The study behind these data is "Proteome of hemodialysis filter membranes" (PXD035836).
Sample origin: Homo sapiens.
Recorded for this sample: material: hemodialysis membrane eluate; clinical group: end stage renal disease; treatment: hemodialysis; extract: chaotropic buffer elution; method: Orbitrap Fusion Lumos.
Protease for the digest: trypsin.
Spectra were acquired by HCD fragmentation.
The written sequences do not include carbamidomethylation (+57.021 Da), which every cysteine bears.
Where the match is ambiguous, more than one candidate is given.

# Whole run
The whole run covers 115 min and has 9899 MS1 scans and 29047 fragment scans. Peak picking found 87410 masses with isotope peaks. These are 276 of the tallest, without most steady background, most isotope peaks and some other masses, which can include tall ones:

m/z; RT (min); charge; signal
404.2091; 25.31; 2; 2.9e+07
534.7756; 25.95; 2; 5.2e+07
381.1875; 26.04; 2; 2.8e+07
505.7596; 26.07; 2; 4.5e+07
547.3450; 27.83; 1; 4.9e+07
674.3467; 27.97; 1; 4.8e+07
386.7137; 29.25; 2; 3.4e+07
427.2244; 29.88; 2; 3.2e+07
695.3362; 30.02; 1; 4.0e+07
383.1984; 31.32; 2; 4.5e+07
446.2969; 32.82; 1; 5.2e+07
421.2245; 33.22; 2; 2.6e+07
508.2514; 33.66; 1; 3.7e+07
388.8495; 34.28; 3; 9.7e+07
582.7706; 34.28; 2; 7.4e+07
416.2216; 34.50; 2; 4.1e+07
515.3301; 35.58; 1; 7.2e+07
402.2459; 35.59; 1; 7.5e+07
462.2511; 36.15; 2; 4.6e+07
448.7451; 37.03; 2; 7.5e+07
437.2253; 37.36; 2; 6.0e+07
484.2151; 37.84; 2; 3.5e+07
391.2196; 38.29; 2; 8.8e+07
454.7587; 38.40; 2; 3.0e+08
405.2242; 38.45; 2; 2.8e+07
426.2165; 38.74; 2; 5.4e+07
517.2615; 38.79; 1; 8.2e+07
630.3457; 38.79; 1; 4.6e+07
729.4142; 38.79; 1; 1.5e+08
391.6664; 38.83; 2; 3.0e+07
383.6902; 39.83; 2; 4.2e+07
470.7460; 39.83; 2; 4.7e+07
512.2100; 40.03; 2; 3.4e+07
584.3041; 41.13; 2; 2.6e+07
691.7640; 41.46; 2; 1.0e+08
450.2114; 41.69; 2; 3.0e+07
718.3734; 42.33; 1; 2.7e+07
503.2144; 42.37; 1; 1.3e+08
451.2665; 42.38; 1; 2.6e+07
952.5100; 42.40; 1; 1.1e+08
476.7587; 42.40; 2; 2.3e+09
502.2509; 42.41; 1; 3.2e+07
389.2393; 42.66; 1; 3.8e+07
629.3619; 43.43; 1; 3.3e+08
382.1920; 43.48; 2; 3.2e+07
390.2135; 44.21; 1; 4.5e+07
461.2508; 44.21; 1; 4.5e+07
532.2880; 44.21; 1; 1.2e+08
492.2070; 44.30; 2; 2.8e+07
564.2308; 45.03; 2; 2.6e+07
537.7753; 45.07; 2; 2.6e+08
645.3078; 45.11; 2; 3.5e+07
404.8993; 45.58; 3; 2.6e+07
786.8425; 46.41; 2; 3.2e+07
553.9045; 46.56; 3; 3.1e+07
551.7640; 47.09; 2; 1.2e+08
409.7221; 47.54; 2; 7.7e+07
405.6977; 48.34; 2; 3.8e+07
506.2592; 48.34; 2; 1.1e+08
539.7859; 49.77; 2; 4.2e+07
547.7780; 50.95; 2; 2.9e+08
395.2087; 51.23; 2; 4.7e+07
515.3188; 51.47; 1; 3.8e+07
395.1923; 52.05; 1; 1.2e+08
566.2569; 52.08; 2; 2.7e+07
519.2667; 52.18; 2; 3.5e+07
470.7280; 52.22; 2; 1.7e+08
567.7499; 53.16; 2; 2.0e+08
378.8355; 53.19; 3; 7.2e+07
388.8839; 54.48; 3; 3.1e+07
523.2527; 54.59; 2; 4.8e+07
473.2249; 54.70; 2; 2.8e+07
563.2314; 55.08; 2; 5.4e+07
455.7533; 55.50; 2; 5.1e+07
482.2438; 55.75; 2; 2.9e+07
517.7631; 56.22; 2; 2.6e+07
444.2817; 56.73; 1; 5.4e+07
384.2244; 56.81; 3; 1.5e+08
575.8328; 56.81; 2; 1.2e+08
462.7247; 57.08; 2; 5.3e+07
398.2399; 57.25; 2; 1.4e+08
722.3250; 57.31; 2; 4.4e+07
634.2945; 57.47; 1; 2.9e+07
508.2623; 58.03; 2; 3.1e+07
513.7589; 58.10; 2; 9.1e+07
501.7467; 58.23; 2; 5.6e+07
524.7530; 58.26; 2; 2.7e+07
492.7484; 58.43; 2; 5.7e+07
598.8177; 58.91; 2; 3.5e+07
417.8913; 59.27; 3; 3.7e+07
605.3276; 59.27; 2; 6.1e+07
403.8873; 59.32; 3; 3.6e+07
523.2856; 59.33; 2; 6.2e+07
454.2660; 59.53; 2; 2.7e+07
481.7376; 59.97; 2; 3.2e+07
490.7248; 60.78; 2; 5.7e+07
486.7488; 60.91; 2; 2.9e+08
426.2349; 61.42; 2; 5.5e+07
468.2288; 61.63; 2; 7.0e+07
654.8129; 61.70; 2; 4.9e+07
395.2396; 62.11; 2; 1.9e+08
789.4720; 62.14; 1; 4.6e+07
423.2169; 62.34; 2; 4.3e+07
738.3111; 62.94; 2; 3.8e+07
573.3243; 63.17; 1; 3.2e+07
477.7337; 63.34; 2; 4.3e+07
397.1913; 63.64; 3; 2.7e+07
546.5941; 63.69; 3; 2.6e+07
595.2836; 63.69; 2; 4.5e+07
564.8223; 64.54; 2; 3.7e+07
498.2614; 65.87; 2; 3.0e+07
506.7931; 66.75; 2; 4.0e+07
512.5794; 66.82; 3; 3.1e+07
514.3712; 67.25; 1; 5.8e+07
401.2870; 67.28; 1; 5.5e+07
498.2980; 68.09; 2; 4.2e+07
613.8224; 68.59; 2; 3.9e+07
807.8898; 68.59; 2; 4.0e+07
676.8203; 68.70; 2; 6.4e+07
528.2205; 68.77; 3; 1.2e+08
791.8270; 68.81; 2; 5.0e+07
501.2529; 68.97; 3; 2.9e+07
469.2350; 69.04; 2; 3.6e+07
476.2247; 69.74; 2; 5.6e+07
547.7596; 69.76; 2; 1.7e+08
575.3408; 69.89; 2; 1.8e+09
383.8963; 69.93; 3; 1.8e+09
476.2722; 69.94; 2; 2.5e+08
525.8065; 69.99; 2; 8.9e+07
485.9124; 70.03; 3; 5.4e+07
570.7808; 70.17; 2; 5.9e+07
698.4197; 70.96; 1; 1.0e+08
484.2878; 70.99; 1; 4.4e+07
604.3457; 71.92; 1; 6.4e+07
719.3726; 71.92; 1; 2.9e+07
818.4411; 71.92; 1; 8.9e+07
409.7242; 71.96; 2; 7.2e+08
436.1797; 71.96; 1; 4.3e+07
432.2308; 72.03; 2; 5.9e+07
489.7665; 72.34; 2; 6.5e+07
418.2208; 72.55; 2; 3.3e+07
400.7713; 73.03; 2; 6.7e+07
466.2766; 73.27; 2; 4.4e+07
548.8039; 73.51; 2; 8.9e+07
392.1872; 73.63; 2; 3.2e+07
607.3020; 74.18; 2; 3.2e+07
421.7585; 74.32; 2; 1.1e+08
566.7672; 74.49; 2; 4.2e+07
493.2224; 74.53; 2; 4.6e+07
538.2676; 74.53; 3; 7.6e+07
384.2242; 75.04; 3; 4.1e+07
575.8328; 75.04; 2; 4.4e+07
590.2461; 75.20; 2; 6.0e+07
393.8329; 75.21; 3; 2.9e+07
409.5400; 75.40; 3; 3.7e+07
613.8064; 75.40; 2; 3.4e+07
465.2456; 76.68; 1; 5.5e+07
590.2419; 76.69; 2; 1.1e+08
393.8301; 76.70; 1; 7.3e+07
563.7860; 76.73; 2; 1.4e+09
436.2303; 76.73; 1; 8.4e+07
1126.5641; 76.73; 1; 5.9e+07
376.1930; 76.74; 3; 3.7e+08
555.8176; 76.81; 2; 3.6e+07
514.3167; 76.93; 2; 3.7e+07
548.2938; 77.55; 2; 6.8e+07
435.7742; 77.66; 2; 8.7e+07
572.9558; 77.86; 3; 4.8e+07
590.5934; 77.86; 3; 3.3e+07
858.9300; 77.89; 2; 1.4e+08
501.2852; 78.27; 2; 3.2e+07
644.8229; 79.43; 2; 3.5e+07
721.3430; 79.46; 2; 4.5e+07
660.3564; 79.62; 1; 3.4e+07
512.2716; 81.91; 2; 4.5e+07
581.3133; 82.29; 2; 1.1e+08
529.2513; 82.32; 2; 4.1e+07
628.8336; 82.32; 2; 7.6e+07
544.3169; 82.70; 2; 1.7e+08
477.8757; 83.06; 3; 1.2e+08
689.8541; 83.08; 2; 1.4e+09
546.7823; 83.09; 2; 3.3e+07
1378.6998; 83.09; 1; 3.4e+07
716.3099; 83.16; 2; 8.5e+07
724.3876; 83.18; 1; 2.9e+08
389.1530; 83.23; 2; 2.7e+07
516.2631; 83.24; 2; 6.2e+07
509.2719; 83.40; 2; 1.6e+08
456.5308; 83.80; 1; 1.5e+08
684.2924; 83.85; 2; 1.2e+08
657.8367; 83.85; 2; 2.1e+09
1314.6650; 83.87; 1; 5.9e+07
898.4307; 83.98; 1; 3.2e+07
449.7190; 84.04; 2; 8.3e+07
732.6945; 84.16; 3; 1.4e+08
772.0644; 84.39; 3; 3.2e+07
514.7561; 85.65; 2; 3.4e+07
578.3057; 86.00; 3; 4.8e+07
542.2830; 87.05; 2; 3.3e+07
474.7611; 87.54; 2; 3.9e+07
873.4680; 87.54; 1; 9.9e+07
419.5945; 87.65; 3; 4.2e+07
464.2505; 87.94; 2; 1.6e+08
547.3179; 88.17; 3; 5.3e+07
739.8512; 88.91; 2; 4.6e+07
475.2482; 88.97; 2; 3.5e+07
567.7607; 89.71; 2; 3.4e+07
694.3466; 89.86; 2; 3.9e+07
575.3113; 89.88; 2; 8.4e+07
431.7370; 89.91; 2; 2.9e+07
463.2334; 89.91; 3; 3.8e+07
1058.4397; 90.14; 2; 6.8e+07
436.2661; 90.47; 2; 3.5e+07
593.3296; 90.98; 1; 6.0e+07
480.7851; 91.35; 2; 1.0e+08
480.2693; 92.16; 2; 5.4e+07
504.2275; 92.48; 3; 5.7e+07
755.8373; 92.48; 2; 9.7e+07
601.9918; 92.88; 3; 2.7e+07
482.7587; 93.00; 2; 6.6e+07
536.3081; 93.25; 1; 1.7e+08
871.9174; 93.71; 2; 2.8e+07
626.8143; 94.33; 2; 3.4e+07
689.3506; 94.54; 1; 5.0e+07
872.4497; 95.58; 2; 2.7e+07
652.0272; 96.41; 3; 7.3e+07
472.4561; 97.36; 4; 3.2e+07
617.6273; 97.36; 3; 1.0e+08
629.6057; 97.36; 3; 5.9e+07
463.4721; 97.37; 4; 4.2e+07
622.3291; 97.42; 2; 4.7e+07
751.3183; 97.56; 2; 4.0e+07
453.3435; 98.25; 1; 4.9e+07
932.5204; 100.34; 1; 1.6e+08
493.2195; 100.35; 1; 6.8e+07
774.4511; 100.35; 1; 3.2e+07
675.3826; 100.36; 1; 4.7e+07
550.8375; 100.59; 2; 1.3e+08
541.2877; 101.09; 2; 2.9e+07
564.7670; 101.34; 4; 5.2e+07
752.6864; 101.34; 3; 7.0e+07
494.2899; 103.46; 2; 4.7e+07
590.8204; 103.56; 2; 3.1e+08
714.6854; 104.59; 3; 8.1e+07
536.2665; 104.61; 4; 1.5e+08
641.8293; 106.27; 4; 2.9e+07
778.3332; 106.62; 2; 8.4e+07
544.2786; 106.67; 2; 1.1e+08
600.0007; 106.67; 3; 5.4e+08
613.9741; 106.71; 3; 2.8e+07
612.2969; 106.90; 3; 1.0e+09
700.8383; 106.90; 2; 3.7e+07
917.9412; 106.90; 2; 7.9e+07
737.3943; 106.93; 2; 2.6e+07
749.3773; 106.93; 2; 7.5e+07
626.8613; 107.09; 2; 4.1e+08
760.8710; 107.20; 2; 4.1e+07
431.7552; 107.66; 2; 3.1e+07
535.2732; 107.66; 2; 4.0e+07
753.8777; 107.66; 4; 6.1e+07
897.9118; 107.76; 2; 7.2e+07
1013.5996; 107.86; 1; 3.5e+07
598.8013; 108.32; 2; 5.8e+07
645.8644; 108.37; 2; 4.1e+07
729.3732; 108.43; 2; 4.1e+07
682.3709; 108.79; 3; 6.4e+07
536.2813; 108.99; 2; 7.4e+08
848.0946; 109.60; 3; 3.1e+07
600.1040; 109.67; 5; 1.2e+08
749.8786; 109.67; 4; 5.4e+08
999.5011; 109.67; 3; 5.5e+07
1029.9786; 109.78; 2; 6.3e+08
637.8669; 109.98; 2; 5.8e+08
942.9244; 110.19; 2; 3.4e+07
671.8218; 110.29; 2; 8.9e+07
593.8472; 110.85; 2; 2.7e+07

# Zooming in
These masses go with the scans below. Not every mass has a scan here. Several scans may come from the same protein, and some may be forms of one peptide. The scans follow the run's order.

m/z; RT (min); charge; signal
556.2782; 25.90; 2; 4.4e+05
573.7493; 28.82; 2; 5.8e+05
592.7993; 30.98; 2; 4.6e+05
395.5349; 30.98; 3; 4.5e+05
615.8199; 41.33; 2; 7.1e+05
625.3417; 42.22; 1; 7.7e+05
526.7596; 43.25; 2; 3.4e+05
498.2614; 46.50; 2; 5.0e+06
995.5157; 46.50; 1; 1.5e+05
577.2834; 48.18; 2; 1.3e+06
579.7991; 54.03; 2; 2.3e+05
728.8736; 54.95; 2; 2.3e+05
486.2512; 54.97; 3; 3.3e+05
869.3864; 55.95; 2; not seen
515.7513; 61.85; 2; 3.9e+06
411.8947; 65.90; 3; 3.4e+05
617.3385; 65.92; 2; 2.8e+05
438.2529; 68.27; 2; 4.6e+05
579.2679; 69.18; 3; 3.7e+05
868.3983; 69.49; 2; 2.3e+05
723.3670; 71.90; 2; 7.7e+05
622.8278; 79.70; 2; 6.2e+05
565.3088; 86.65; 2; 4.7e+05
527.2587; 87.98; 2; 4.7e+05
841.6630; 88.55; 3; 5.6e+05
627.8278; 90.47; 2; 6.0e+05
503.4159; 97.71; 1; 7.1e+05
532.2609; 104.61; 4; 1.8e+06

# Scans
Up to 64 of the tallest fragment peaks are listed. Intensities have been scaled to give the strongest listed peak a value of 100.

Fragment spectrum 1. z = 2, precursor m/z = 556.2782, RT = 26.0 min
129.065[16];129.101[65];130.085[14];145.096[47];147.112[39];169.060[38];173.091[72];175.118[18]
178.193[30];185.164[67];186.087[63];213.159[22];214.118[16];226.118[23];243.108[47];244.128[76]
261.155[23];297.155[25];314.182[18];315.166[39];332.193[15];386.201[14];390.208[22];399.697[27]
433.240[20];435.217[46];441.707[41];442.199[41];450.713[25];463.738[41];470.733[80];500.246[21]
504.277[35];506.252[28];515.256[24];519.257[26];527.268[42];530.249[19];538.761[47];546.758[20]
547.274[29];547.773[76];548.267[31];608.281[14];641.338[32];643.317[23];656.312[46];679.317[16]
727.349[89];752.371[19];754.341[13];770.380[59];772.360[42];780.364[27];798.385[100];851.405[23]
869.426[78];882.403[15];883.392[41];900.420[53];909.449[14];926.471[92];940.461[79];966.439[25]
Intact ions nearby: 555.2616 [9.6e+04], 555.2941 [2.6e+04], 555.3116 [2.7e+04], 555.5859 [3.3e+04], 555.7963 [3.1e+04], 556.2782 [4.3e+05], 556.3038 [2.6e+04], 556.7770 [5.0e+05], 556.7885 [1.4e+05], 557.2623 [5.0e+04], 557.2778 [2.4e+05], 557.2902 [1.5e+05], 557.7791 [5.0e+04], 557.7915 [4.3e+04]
Best match: GQGVEHATANK (0.99)
Peak annotations: y1-H2O 129.101, y1-NH3 130.085, y1 147.112, b2-NH3 169.060, b2 186.087, b3 243.108, y2-NH3 244.128, y2 261.155, y3-H2O 314.182, y3-NH3 315.166, y3 332.193, y4 433.240, y9²⁺ 463.738, y5 504.277, y10-NH3²⁺ 519.257, precursor-H2O²⁺ 547.274, precursor-NH3²⁺ 547.773, b6 608.281, y6 641.338, b7 679.317, y7-H2O 752.371, y7 770.380, b8 780.364, b9 851.405, y9-NH3 909.449, y9 926.471

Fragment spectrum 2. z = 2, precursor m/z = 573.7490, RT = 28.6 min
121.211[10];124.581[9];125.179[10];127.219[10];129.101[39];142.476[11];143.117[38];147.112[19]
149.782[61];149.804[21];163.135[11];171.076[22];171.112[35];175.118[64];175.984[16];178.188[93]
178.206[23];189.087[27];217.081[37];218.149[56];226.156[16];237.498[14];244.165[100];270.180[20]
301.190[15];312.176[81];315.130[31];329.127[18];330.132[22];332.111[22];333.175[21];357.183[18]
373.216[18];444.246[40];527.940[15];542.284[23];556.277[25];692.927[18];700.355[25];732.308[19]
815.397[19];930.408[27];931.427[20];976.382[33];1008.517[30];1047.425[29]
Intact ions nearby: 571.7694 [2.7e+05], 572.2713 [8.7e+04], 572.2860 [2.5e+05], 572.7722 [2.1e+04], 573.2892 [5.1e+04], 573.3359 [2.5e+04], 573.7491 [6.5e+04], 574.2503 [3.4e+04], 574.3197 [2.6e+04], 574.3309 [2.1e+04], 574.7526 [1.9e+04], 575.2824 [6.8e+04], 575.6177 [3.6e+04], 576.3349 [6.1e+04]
Best match: TDDDGQAPEAK (0.99)
Peak annotations: y1-H2O 129.101, y1 147.112, a2 189.087, b2 217.081, y2 218.149, b3 332.111, y4 444.246, y7 700.355, y8 815.397, y9 930.408

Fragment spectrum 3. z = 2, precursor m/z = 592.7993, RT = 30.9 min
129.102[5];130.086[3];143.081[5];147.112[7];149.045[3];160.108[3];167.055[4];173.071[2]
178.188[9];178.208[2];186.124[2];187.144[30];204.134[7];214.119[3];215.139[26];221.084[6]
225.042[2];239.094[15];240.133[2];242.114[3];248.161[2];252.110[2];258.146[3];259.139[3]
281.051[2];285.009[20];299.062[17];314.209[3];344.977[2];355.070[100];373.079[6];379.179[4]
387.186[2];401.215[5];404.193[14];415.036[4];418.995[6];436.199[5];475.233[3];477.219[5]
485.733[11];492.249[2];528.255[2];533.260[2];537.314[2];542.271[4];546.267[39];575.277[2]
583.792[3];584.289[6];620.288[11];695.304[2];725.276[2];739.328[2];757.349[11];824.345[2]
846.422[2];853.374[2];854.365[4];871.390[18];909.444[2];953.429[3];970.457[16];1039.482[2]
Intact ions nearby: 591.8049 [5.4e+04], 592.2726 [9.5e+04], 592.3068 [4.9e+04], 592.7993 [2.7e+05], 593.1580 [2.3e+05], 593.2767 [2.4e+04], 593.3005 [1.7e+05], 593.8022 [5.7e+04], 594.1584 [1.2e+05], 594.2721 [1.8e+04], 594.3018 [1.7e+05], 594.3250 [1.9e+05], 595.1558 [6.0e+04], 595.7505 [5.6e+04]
Best match: TLVNHSEQEK (0.99)
Peak annotations: y1-H2O 129.102, y1-NH3 130.086, y1 147.112, a2 187.144, b2 215.139, y2-H2O 258.146, b3 314.209, y6²⁺ 379.179, y3-NH3 387.186, y7²⁺ 436.199, y8-NH3²⁺ 477.219, y8²⁺ 485.733, y4 533.260, y9²⁺ 542.271, precursor-H2O²⁺ 583.792, precursor-NH3²⁺ 584.289, y5 620.288, y6-H2O 739.328, y6 757.349, y7-H2O 853.374, y7-NH3 854.365, y7 871.390, b8 909.444, y8-NH3 953.429, y8 970.457

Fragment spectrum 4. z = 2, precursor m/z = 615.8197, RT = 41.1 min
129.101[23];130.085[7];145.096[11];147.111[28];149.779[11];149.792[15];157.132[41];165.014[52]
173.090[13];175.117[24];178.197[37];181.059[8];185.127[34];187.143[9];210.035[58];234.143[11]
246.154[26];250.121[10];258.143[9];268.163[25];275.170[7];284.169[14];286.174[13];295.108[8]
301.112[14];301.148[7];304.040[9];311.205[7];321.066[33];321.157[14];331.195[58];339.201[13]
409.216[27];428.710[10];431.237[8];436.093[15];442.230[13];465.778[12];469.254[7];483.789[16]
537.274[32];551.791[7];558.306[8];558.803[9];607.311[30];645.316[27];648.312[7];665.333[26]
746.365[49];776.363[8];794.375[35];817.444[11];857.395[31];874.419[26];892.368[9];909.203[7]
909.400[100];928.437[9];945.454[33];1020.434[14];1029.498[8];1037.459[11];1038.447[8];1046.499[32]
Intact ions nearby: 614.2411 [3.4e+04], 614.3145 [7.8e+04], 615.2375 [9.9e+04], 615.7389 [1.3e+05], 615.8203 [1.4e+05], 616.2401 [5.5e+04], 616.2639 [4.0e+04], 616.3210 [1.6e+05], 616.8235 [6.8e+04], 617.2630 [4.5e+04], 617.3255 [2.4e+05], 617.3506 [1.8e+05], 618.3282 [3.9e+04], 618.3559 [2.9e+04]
Best match: ALTAQTGEQPSK (0.99)
Peak annotations: y1-H2O 129.101, y1-NH3 130.085, y1 147.111, a2 157.132, b2 185.127, y2 234.143, b3-H2O 268.163, b3 286.174, int TAQ 301.148, y3 331.195, b4-H2O 339.201, y8-H2O²⁺ 428.710, y4-NH3 442.230, y6 645.316, y7 746.365, y8-NH3 857.395, y8 874.419, y9-NH3 928.437, y9 945.454, y10 1046.499

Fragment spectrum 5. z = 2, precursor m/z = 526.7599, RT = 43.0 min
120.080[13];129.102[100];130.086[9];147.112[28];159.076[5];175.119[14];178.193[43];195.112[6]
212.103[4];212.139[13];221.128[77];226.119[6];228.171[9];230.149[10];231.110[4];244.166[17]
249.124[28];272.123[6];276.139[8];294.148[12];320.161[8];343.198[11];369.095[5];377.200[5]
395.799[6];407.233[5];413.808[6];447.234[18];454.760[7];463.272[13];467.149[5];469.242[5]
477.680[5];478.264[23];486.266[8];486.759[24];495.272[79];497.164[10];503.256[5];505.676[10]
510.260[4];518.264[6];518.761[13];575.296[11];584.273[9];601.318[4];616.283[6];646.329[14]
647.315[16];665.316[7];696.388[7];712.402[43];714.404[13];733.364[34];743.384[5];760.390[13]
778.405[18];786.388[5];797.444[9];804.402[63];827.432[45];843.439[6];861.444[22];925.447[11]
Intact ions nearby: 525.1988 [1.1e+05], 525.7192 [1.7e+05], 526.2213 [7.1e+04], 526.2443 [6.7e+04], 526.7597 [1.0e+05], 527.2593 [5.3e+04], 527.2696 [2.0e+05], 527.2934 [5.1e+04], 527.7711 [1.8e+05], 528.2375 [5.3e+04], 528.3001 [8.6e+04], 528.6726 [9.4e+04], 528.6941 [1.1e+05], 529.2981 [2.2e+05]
Best match: TFASAQGTGGR (0.99)
Peak annotations: imm. F 120.080, y1 175.119, a2 221.128, b2-H2O 231.110, b2 249.124, b3 320.161, y5 447.234, y6 575.296, y7 646.329, y8 733.364, y9-H2O 786.388, y9 804.402

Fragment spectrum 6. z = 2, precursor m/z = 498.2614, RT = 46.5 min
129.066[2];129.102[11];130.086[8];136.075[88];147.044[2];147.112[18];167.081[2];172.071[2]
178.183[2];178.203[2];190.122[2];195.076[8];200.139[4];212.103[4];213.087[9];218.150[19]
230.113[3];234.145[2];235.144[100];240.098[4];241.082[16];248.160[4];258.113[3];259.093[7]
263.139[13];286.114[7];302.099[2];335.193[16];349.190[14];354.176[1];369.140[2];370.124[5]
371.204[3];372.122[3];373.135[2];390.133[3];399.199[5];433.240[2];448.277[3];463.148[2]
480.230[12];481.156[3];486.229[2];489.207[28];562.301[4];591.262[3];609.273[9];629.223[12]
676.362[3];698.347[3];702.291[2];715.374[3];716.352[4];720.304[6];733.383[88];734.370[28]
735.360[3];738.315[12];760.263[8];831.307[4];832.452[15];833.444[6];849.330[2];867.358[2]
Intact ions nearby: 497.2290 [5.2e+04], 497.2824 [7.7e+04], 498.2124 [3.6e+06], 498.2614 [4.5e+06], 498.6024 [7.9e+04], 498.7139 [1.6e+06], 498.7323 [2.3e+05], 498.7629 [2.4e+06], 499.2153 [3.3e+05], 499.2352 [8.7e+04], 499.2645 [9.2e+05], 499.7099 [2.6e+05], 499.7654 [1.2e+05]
Best match: YVGNNISTK (0.99)
Peak annotations: y1-H2O 129.102, y1-NH3 130.086, imm. Y 136.075, y1 147.112, int GN 172.071, a2 235.144, y2 248.160, b2 263.139, int GNN 286.114, y3 335.193, int GNNI 399.199, y4 448.277, y6 676.362, y7-H2O 715.374, y7-NH3 716.352, y7 733.383, y8 832.452
Further peaks fit a co-eluting peptide: QEEEMMAK (2+, m/z 498.21): y2 218.150, y3 349.190, y4 480.230, y5 609.273, y6 738.315, y7 867.358

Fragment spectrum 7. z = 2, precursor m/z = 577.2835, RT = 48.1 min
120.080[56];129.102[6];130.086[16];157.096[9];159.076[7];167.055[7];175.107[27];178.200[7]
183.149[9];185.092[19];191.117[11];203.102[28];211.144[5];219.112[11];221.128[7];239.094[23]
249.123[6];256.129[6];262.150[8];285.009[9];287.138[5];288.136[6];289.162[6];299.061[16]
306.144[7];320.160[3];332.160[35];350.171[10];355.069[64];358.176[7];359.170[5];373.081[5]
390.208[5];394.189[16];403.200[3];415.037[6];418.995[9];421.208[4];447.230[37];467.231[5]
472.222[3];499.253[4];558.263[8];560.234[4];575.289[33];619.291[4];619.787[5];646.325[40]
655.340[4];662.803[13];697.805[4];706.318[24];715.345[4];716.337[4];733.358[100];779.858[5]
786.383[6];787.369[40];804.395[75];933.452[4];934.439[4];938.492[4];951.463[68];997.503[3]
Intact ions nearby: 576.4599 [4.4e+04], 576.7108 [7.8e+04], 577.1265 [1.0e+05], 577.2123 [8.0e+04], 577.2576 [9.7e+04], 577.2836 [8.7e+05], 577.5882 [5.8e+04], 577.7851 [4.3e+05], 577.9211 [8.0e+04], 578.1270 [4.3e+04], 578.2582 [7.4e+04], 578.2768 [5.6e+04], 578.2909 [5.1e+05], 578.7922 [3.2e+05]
Compared with scan 5, this peptide measures about 101.05 Da heavier. Recurring here: scan 5's y5, y6, y7, y8 and y9. Shifted by that mass: scan 5's b2 to 350.171 (b3 here), b3 to 421.208 (b4 here).
Best match: TTFASAQGTGGR (0.99)
Peak annotations: imm. F 120.080, int AS 159.076, a2 175.107, b2-H2O 185.092, int FA-CO 191.117, b2 203.102, int FA 219.112, int TF-CO 221.128, int TF 249.123, int FAS-H2O 288.136, y3 289.162, int FAS 306.144, int TFA 320.160, b3-H2O 332.160, b3 350.171, y8-H2O²⁺ 358.176, y4 390.208, y9-NH3²⁺ 394.189, b4-H2O 403.200, b4 421.208, y5 447.230, y10-H2O²⁺ 467.231, y6-NH3 558.263, y6 575.289, y7 646.325, y8-H2O 715.345, y8-NH3 716.337, y8 733.358, y9-H2O 786.383, y9-NH3 787.369, y9 804.395, y10-H2O 933.452, y10-NH3 934.439, y10 951.463

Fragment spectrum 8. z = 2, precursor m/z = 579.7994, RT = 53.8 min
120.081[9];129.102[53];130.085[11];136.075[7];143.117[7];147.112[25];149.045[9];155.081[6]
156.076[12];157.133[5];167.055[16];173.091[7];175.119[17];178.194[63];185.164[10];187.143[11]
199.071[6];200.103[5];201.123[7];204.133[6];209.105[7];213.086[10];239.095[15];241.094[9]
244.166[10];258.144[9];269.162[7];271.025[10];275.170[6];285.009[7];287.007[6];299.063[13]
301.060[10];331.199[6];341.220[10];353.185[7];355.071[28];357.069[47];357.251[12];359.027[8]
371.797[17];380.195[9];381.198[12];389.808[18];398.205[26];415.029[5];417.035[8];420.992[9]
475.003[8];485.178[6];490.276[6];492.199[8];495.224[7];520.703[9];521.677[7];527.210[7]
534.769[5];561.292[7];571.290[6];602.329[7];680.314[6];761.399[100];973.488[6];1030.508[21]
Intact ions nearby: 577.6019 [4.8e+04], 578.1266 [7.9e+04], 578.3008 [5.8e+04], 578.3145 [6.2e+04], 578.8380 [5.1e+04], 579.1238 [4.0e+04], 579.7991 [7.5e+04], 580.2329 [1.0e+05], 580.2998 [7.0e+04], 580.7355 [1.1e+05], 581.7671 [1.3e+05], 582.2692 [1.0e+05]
Best match: KGPDPSSPAFR (0.99)
Peak annotations: imm. F 120.081, y1 175.119, b4-H2O 380.195, y7²⁺ 381.198, b4 398.205, y4 490.276, precursor-NH3²⁺ 571.290, y7 761.399, y9 973.488, y10 1030.508

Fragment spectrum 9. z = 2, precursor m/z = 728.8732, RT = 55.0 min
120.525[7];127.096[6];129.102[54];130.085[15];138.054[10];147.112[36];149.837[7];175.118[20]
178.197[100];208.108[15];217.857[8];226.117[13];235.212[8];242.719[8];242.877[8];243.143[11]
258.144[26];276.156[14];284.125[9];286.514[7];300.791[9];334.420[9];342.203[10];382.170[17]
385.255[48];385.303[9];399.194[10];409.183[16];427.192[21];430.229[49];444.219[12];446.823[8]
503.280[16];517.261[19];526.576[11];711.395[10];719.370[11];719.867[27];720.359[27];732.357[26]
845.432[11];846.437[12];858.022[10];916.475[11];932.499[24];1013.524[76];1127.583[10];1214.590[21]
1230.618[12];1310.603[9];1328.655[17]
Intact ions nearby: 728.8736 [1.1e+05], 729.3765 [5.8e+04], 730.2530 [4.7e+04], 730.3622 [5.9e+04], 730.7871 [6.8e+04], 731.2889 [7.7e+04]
Best match: KNSNPALNDNLEK (0.99)
Peak annotations: y1-H2O 129.102, y1-NH3 130.085, y1 147.112, b2-NH3 226.117, b2 243.143, y2-H2O 258.144, y2 276.156, b4-NH3 427.192, b4 444.219, y4 503.280, precursor-H2O²⁺ 719.867, precursor-NH3²⁺ 720.359, y6 732.357, y7 845.432, y7+i 846.437, y8 916.475, y9 1013.524, y10 1127.583, y11 1214.590, y12 1328.655

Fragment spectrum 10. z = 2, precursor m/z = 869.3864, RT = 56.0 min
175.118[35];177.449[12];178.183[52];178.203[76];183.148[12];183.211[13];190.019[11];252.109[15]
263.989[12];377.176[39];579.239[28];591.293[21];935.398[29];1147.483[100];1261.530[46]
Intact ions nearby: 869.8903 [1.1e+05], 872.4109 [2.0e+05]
Best match: PLEHNPDQLDSDSDR (0.90)
Peak annotations: y1 175.118, a2 183.148, int HN 252.109, y3 377.176, y5 579.239, b5 591.293, y8 935.398, y10 1147.483, y11 1261.530

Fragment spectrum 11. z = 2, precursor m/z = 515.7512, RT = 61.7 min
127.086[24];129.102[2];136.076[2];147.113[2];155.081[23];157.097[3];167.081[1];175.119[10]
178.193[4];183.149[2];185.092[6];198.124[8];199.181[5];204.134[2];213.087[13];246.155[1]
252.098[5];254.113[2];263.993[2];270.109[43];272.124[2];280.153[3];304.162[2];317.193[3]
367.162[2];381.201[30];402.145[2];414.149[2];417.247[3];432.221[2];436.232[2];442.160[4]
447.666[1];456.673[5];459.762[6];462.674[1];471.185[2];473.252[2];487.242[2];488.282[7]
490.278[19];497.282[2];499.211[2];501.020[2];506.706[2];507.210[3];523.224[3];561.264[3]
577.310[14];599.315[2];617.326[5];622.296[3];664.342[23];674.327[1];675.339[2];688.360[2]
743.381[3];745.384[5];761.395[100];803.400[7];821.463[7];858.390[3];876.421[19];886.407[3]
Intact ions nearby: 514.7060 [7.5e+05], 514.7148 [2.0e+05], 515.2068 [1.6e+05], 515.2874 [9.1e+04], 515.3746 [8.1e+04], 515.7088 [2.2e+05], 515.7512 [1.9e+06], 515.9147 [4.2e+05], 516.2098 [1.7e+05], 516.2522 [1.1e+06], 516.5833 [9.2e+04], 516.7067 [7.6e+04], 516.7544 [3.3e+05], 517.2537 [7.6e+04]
Against scan 8, this peptide measures about 128.10 Da lighter. Shared peaks include that scan's y1, y4, y7 and y7²⁺. Moved by the same mass: scan 8's b4 to 270.109 (b3 here).
Best match: GPDPSSPAFR (0.99)
Peak annotations: a2 127.086, b2 155.081, int PS-CO 157.097, int PS-H2O 167.081, y1 175.119, int PS 185.092, int PD 213.087, b3-H2O 252.098, int PSS-H2O 254.113, b3 270.109, int PSS 272.124, y5-H2O²⁺ 280.153, b4 367.162, y7²⁺ 381.201, y4-NH3 473.252, y9²⁺ 487.242, y4 490.278, y5 577.310, y6 664.342, y7-H2O 743.381, y7 761.395, y8 876.421

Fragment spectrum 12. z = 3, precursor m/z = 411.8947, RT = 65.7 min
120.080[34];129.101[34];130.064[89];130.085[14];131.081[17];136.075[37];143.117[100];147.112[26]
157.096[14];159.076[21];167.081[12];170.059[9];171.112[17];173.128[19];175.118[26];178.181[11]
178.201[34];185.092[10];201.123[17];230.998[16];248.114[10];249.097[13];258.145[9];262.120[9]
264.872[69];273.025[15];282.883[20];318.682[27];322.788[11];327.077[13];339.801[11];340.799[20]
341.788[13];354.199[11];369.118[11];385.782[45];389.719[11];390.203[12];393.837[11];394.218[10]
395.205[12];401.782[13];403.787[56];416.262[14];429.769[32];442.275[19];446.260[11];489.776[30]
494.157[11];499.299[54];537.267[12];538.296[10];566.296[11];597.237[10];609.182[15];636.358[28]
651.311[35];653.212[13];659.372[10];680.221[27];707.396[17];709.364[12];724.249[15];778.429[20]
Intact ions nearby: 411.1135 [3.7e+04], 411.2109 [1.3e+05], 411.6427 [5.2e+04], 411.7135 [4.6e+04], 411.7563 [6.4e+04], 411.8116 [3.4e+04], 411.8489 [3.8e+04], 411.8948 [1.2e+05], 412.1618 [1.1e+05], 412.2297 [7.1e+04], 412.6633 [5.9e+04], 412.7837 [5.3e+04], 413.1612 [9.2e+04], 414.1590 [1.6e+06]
Best match: ASPSLAAHGPLGR (0.99)
Peak annotations: a2 131.081, b2 159.076, y1 175.118, y6²⁺ 318.682, y7²⁺ 354.199, y8²⁺ 389.719, y4 442.275, y9²⁺ 446.260, y10²⁺ 489.776, y5 499.299, y11²⁺ 538.296, y6 636.358, y7 707.396, y8 778.429

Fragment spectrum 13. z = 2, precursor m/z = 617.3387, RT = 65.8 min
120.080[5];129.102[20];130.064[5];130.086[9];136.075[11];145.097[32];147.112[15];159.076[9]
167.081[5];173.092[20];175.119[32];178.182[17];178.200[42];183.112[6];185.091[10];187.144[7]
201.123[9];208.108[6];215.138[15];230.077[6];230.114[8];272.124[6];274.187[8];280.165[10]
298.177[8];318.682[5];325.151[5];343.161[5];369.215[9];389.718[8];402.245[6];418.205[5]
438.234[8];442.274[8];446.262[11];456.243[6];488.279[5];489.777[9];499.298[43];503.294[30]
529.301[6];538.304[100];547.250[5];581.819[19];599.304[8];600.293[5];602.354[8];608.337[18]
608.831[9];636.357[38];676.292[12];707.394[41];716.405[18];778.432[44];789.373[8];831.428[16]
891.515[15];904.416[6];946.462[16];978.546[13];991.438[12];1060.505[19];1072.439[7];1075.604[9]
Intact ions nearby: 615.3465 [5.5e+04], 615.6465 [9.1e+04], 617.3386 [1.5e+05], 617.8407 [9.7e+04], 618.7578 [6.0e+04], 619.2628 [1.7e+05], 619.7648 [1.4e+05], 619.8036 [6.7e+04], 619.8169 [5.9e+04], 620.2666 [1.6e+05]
Same neutral mass as scan 12, at another charge and at about the same time. Recurring here: that scan's y6, y6²⁺, y7, y8, y8²⁺, y9²⁺, y10²⁺ and y11²⁺.
Best match: ASPSLAAHGPLGR (0.99)
Peak annotations: b2 159.076, int SP-H2O 167.081, y1 175.119, int SL-H2O 183.112, int SP 185.091, int SL 201.123, int SPS 272.124, int PSL-H2O 280.165, int PSL 298.177, y6²⁺ 318.682, b4-H2O 325.151, b4 343.161, int PSLA 369.215, y8²⁺ 389.718, b5-H2O 438.234, y4 442.274, y9²⁺ 446.262, b5 456.243, y10²⁺ 489.777, y5 499.298, y11-H2O²⁺ 529.301, y11²⁺ 538.304, y12²⁺ 581.819, precursor-H2O²⁺ 608.337, precursor-NH3²⁺ 608.831, y6 636.357, y7 707.394, y8 778.432, y9 891.515, y10 978.546, y11 1075.604

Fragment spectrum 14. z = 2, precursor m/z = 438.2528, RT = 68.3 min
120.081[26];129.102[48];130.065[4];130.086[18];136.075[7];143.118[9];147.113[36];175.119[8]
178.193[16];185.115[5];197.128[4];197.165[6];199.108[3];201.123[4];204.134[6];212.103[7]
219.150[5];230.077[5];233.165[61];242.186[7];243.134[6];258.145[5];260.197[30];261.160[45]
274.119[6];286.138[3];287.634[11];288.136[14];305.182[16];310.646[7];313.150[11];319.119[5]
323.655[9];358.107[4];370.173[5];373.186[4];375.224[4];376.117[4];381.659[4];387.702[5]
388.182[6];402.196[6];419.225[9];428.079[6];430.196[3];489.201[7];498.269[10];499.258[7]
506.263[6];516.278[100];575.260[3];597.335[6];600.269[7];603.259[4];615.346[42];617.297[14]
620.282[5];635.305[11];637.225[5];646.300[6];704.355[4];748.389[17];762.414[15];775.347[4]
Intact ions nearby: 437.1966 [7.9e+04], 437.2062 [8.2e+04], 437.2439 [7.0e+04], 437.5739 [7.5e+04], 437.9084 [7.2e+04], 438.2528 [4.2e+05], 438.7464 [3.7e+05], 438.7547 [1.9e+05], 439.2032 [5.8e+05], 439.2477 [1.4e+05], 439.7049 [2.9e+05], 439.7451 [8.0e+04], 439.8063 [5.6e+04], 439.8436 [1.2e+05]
Best match: IFVPNTGK (0.99)
Peak annotations: imm. F 120.081, y1-H2O 129.102, y1-NH3 130.086, y1 147.113, int VP 197.128, y2 204.134, int PN 212.103, a2 233.165, b2 261.160, y3 305.182, int PNT 313.150, int PNTG 370.173, y4-NH3 402.196, y4 419.225, y5-H2O 498.269, y5 516.278, y6-H2O 597.335, y6 615.346, y7 762.414

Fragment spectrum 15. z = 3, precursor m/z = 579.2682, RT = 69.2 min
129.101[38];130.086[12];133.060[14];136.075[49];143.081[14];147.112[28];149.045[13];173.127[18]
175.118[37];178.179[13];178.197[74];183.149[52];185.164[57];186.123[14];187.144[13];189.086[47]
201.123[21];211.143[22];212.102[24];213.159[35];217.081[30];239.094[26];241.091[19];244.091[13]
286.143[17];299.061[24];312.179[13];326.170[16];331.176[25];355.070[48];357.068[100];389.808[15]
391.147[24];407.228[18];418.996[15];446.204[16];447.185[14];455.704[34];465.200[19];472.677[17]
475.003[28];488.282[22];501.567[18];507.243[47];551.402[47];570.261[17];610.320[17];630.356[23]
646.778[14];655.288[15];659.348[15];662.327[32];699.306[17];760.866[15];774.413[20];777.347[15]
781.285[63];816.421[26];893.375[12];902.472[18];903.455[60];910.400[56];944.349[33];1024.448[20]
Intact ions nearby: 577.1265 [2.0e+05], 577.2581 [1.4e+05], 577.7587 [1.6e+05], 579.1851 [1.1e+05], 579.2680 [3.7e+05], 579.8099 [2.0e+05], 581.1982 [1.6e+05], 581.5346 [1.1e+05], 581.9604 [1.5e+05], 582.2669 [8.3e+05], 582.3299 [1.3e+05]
Best match: SEPIDGLNPNEEEHR (0.99)
Peak annotations: y1 175.118, a2 189.086, b2 217.081, a3 286.143, y2 312.179, y7-NH3²⁺ 447.185, y7²⁺ 455.704, y13³⁺ 507.243, y4 570.261, y11-NH3²⁺ 646.778, y11²⁺ 655.288, y5 699.306, y7-NH3 893.375, y7 910.400, y8 1024.448

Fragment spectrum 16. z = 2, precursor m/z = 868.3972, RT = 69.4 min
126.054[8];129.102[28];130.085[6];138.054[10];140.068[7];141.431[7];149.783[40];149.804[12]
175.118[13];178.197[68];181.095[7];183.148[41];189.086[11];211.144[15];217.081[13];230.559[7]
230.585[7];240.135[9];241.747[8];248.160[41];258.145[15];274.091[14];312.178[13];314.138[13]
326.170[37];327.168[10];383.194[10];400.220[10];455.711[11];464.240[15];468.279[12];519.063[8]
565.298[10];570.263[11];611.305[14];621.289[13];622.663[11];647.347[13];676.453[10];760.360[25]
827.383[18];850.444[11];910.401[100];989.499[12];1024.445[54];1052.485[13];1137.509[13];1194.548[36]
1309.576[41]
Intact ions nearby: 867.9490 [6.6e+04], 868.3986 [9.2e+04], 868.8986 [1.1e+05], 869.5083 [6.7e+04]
Same neutral mass as scan 15, in a different charge state and at about the same time. The peaks in common include scan 15's b2, y1, y2, y4, y7 and y8.
Best match: SEPIDGLNPNEEEHR (0.99)
Peak annotations: y1 175.118, a2 189.086, b2 217.081, y2 312.178, b3 314.138, int PID 326.170, int PIDG 383.194, y4 570.263, y13²⁺ 760.360, y7 910.401, y8 1024.445, y10 1194.548, y11 1309.576

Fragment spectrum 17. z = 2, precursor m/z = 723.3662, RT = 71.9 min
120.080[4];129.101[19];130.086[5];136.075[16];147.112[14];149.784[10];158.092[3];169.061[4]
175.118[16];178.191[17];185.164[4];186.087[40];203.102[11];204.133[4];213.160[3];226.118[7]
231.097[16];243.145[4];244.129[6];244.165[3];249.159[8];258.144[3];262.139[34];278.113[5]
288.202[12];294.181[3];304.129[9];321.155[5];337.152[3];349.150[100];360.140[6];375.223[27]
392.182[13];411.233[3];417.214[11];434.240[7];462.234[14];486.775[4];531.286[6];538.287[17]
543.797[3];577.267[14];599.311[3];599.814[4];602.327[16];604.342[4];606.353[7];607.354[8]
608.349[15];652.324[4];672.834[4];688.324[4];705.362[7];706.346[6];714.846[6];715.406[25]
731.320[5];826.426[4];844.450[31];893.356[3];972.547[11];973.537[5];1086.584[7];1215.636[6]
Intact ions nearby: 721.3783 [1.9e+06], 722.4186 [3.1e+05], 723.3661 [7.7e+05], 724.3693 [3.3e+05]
Best match: TEENKELANELR (0.99)
Peak annotations: y1-NH3 158.092, y1 175.118, a2 203.102, b2 231.097, y2 288.202, b3 360.140, y8²⁺ 486.775, y4 531.286, y9²⁺ 543.797, y10-H2O²⁺ 599.311, y10-NH3²⁺ 599.814, y5 602.327, y11²⁺ 672.834, precursor-NH3²⁺ 714.846, y6 715.406, b6 731.320, y7 844.450, y8 972.547, y9 1086.584, y10 1215.636

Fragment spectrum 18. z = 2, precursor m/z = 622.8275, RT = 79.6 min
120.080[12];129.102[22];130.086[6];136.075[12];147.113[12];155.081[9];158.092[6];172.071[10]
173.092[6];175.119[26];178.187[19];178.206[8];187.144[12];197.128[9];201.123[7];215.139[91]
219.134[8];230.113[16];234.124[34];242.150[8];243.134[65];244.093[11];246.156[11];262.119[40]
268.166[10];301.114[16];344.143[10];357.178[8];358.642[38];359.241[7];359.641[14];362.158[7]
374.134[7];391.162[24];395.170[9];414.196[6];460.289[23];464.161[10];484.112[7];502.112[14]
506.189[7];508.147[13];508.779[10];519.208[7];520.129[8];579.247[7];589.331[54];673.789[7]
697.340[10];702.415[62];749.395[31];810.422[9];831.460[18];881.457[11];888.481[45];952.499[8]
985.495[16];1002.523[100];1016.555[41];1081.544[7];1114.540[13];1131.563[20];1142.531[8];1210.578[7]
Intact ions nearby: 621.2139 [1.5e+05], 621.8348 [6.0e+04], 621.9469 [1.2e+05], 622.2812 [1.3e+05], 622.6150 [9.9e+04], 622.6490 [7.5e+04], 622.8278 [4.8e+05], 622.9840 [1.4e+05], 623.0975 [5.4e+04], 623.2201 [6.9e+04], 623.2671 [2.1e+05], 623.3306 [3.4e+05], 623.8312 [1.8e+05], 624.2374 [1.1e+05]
Best match: LENGEIETIAR (0.99)
Peak annotations: y1-NH3 158.092, int NG 172.071, y1 175.119, a2 215.139, b2 243.134, int EN 244.093, y2 246.156, int ENG 301.114, b3 357.178, y3 359.241, b4 414.196, y4 460.289, y5 589.331, y6 702.415, y7 831.460, y8 888.481, y9-NH3 985.495, y9 1002.523, y10-NH3 1114.540, y10 1131.563

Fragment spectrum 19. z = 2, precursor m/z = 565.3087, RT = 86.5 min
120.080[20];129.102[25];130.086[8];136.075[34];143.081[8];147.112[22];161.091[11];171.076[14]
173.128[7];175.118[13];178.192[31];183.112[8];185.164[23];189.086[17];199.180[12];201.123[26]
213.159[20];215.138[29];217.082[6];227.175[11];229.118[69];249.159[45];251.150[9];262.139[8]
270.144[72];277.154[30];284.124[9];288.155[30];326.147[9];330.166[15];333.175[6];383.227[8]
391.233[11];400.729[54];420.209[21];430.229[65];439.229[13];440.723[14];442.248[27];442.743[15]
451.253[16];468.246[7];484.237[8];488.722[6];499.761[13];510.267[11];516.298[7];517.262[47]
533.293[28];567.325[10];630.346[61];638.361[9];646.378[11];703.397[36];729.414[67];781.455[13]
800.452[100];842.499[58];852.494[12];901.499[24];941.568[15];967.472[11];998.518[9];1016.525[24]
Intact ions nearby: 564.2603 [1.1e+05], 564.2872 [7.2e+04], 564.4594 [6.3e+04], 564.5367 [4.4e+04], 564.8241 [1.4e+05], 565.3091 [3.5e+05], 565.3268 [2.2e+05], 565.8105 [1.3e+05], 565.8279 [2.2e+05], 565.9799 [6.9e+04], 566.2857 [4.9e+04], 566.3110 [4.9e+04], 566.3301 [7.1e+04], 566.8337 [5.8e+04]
Best match: IDTPGILSGEK (0.99)
Peak annotations: y1-H2O 129.102, y1-NH3 130.086, y1 147.112, a2 201.123, b2 229.118, b3 330.166, y3 333.175, y8²⁺ 400.729, y4 420.209, y9-H2O²⁺ 442.248, y9-NH3²⁺ 442.743, y9²⁺ 451.253, b5 484.237, y10-H2O²⁺ 499.761, y5 533.293, y6 646.378, y7 703.397, y8 800.452, y9 901.499, y10-H2O 998.518, y10 1016.525

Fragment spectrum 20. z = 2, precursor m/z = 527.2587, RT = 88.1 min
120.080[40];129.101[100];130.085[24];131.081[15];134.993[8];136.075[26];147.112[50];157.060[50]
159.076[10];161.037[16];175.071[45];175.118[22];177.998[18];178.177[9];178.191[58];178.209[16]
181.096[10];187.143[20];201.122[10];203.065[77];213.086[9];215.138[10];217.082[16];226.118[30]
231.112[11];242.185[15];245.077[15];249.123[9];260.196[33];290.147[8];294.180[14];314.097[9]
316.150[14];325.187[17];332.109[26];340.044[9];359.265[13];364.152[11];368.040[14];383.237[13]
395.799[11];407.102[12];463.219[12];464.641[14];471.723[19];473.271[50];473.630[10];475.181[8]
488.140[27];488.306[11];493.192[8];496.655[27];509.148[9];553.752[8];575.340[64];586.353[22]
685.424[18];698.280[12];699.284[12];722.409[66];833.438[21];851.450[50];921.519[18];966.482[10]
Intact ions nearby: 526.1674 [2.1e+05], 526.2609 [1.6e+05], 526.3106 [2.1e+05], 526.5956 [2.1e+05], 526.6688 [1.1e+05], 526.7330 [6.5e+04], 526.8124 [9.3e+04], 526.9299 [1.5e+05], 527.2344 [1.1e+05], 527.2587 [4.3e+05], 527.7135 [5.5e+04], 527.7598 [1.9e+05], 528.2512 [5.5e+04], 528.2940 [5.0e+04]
Best match: SDEFSEVIK (0.99)
Peak annotations: imm. F 120.080, y1-H2O 129.101, y1-NH3 130.085, y1 147.112, a2 175.071, b2 203.065, y2-H2O 242.185, y2 260.196, b3-H2O 314.097, int SEV 316.150, b3 332.109, y3 359.265, int EFS 364.152, int FSEV 463.219, y4 488.306, int EFSE 493.192, y5 575.340, y6 722.409, y7-H2O 833.438, y7 851.450, y8 966.482

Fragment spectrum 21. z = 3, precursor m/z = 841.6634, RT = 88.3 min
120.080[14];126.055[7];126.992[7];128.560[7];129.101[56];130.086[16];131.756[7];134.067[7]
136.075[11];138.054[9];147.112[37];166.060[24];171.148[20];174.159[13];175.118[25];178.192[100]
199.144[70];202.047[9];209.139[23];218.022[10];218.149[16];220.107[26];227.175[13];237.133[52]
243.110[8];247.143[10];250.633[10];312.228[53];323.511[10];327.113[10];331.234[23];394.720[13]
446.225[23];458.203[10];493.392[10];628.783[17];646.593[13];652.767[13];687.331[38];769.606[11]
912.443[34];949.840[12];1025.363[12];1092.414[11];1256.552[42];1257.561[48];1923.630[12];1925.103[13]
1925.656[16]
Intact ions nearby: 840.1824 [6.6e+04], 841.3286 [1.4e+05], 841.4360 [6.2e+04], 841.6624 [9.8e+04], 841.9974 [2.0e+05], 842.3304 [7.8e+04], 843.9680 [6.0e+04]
Best match: unassigned

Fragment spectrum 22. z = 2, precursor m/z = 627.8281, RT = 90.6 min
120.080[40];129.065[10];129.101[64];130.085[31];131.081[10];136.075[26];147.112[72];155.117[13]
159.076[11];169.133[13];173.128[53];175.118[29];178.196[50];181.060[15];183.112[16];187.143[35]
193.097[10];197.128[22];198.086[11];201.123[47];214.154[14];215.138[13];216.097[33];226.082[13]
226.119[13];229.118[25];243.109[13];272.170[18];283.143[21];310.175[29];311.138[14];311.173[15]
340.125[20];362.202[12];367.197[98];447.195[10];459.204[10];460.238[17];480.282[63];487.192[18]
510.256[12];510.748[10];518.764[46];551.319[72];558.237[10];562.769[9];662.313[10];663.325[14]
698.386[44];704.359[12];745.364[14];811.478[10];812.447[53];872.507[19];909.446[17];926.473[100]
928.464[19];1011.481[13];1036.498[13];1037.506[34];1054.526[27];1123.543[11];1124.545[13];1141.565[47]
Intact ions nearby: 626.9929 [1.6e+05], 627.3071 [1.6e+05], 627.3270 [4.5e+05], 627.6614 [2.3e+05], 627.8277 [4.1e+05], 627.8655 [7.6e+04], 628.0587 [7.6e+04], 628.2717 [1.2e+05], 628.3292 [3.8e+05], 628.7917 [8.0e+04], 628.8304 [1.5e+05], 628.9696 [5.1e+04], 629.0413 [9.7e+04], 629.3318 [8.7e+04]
Best match: LSQNNFALGYK (0.99)
Peak annotations: imm. F 120.080, y1-H2O 129.101, y1-NH3 130.085, imm. Y 136.075, y1 147.112, a2 173.128, b2-H2O 183.112, int SQ-H2O 198.086, b2 201.123, int SQ 216.097, int QN 243.109, y2 310.175, b3-H2O 311.173, y3 367.197, int NNFA 447.195, y4 480.282, y5 551.319, y10-NH3²⁺ 562.769, y6 698.386, y8-NH3 909.446, y8 926.473, y9-NH3 1037.506, y9 1054.526, y10-H2O 1123.543, y10-NH3 1124.545, y10 1141.565

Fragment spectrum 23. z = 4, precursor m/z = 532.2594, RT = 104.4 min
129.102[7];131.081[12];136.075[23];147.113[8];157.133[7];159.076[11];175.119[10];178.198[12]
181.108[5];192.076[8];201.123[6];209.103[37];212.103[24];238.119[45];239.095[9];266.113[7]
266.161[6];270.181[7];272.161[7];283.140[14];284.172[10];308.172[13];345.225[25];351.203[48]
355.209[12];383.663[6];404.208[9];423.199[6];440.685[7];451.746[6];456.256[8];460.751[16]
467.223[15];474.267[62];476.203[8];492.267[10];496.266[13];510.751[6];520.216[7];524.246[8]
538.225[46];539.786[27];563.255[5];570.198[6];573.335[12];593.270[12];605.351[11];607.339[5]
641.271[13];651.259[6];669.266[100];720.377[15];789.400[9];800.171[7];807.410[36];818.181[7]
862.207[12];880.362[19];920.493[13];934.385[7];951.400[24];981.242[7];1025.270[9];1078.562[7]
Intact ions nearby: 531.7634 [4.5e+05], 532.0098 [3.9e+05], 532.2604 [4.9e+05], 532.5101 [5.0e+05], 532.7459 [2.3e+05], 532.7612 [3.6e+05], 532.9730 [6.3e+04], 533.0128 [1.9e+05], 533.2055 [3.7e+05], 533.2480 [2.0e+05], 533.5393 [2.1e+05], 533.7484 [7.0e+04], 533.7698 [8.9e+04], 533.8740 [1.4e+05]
Best match: no peptide assigned

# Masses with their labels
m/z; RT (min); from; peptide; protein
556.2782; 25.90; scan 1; GQGVEHATANK; THBS1
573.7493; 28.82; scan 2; TDDDGQAPEAK; APMAP
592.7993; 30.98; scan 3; TLVNHSEQEK; EPB42
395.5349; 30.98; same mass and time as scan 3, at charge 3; TLVNHSEQEK; EPB42
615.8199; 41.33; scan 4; ALTAQTGEQPSK; EPB42
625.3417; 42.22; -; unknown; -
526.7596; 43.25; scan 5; TFASAQGTGGR; EPB42
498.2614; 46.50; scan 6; YVGNNISTK; EPB42
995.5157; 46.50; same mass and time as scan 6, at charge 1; YVGNNISTK; EPB42
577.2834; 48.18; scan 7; TTFASAQGTGGR; EPB42
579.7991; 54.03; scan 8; KGPDPSSPAFR; THBS1
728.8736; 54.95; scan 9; KNSNPALNDNLEK; CLIC1
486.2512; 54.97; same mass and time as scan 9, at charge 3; KNSNPALNDNLEK; CLIC1
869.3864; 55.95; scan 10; PLEHNPDQLDSDSDR; THBS1
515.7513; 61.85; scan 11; GPDPSSPAFR; THBS1
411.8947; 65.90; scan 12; ASPSLAAHGPLGR; GP9
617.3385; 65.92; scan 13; ASPSLAAHGPLGR; GP9
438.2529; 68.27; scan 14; IFVPNTGK; VDAC3
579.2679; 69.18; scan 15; SEPIDGLNPNEEEHR; CD36
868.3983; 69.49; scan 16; SEPIDGLNPNEEEHR; CD36
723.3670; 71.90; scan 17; TEENKELANELR; THBS1
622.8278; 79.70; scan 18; LENGEIETIAR; APMAP
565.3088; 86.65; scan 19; IDTPGILSGEK; EHD3 (or a close relative)
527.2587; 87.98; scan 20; SDEFSEVIK; EHD3 (or a close relative)
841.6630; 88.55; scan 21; unknown; -
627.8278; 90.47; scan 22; LSQNNFALGYK; VDAC3
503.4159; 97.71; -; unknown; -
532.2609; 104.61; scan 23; unknown; -

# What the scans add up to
- Scans 1, 8, 10, 11 and 17: 5 peptides of Thrombospondin-1 (THBS1, P07996). These scans cover residues 50-60, 302-313, 631-641 and 837-851 of its 1170 residues.
- Scans 2 and 18: 2 peptides of Adipocyte plasma membrane-associated protein (APMAP, Q9HDC9). These scans cover residues 19-29 and 124-134 of its 416 residues.
- Scans 3, 4, 5, 6 and 7: 5 peptides of Protein 4.2 (EPB42, P16452). These scans cover residues 60-71, 290-301, 413-421 and 496-505 of its 691 residues.
- Scans 14 and 22: 2 peptides of Non-selective voltage-gated ion channel VDAC3 (VDAC3, Q9Y277). These scans cover residues 102-109 and 164-174 of its 283 residues.
- Scans 19 and 20: 2 peptides of EH domain-containing protein 3 (EHD3, Q9NZN3). These scans cover residues 152-162 and 197-205 of its 535 residues. Each could also come from a close relative.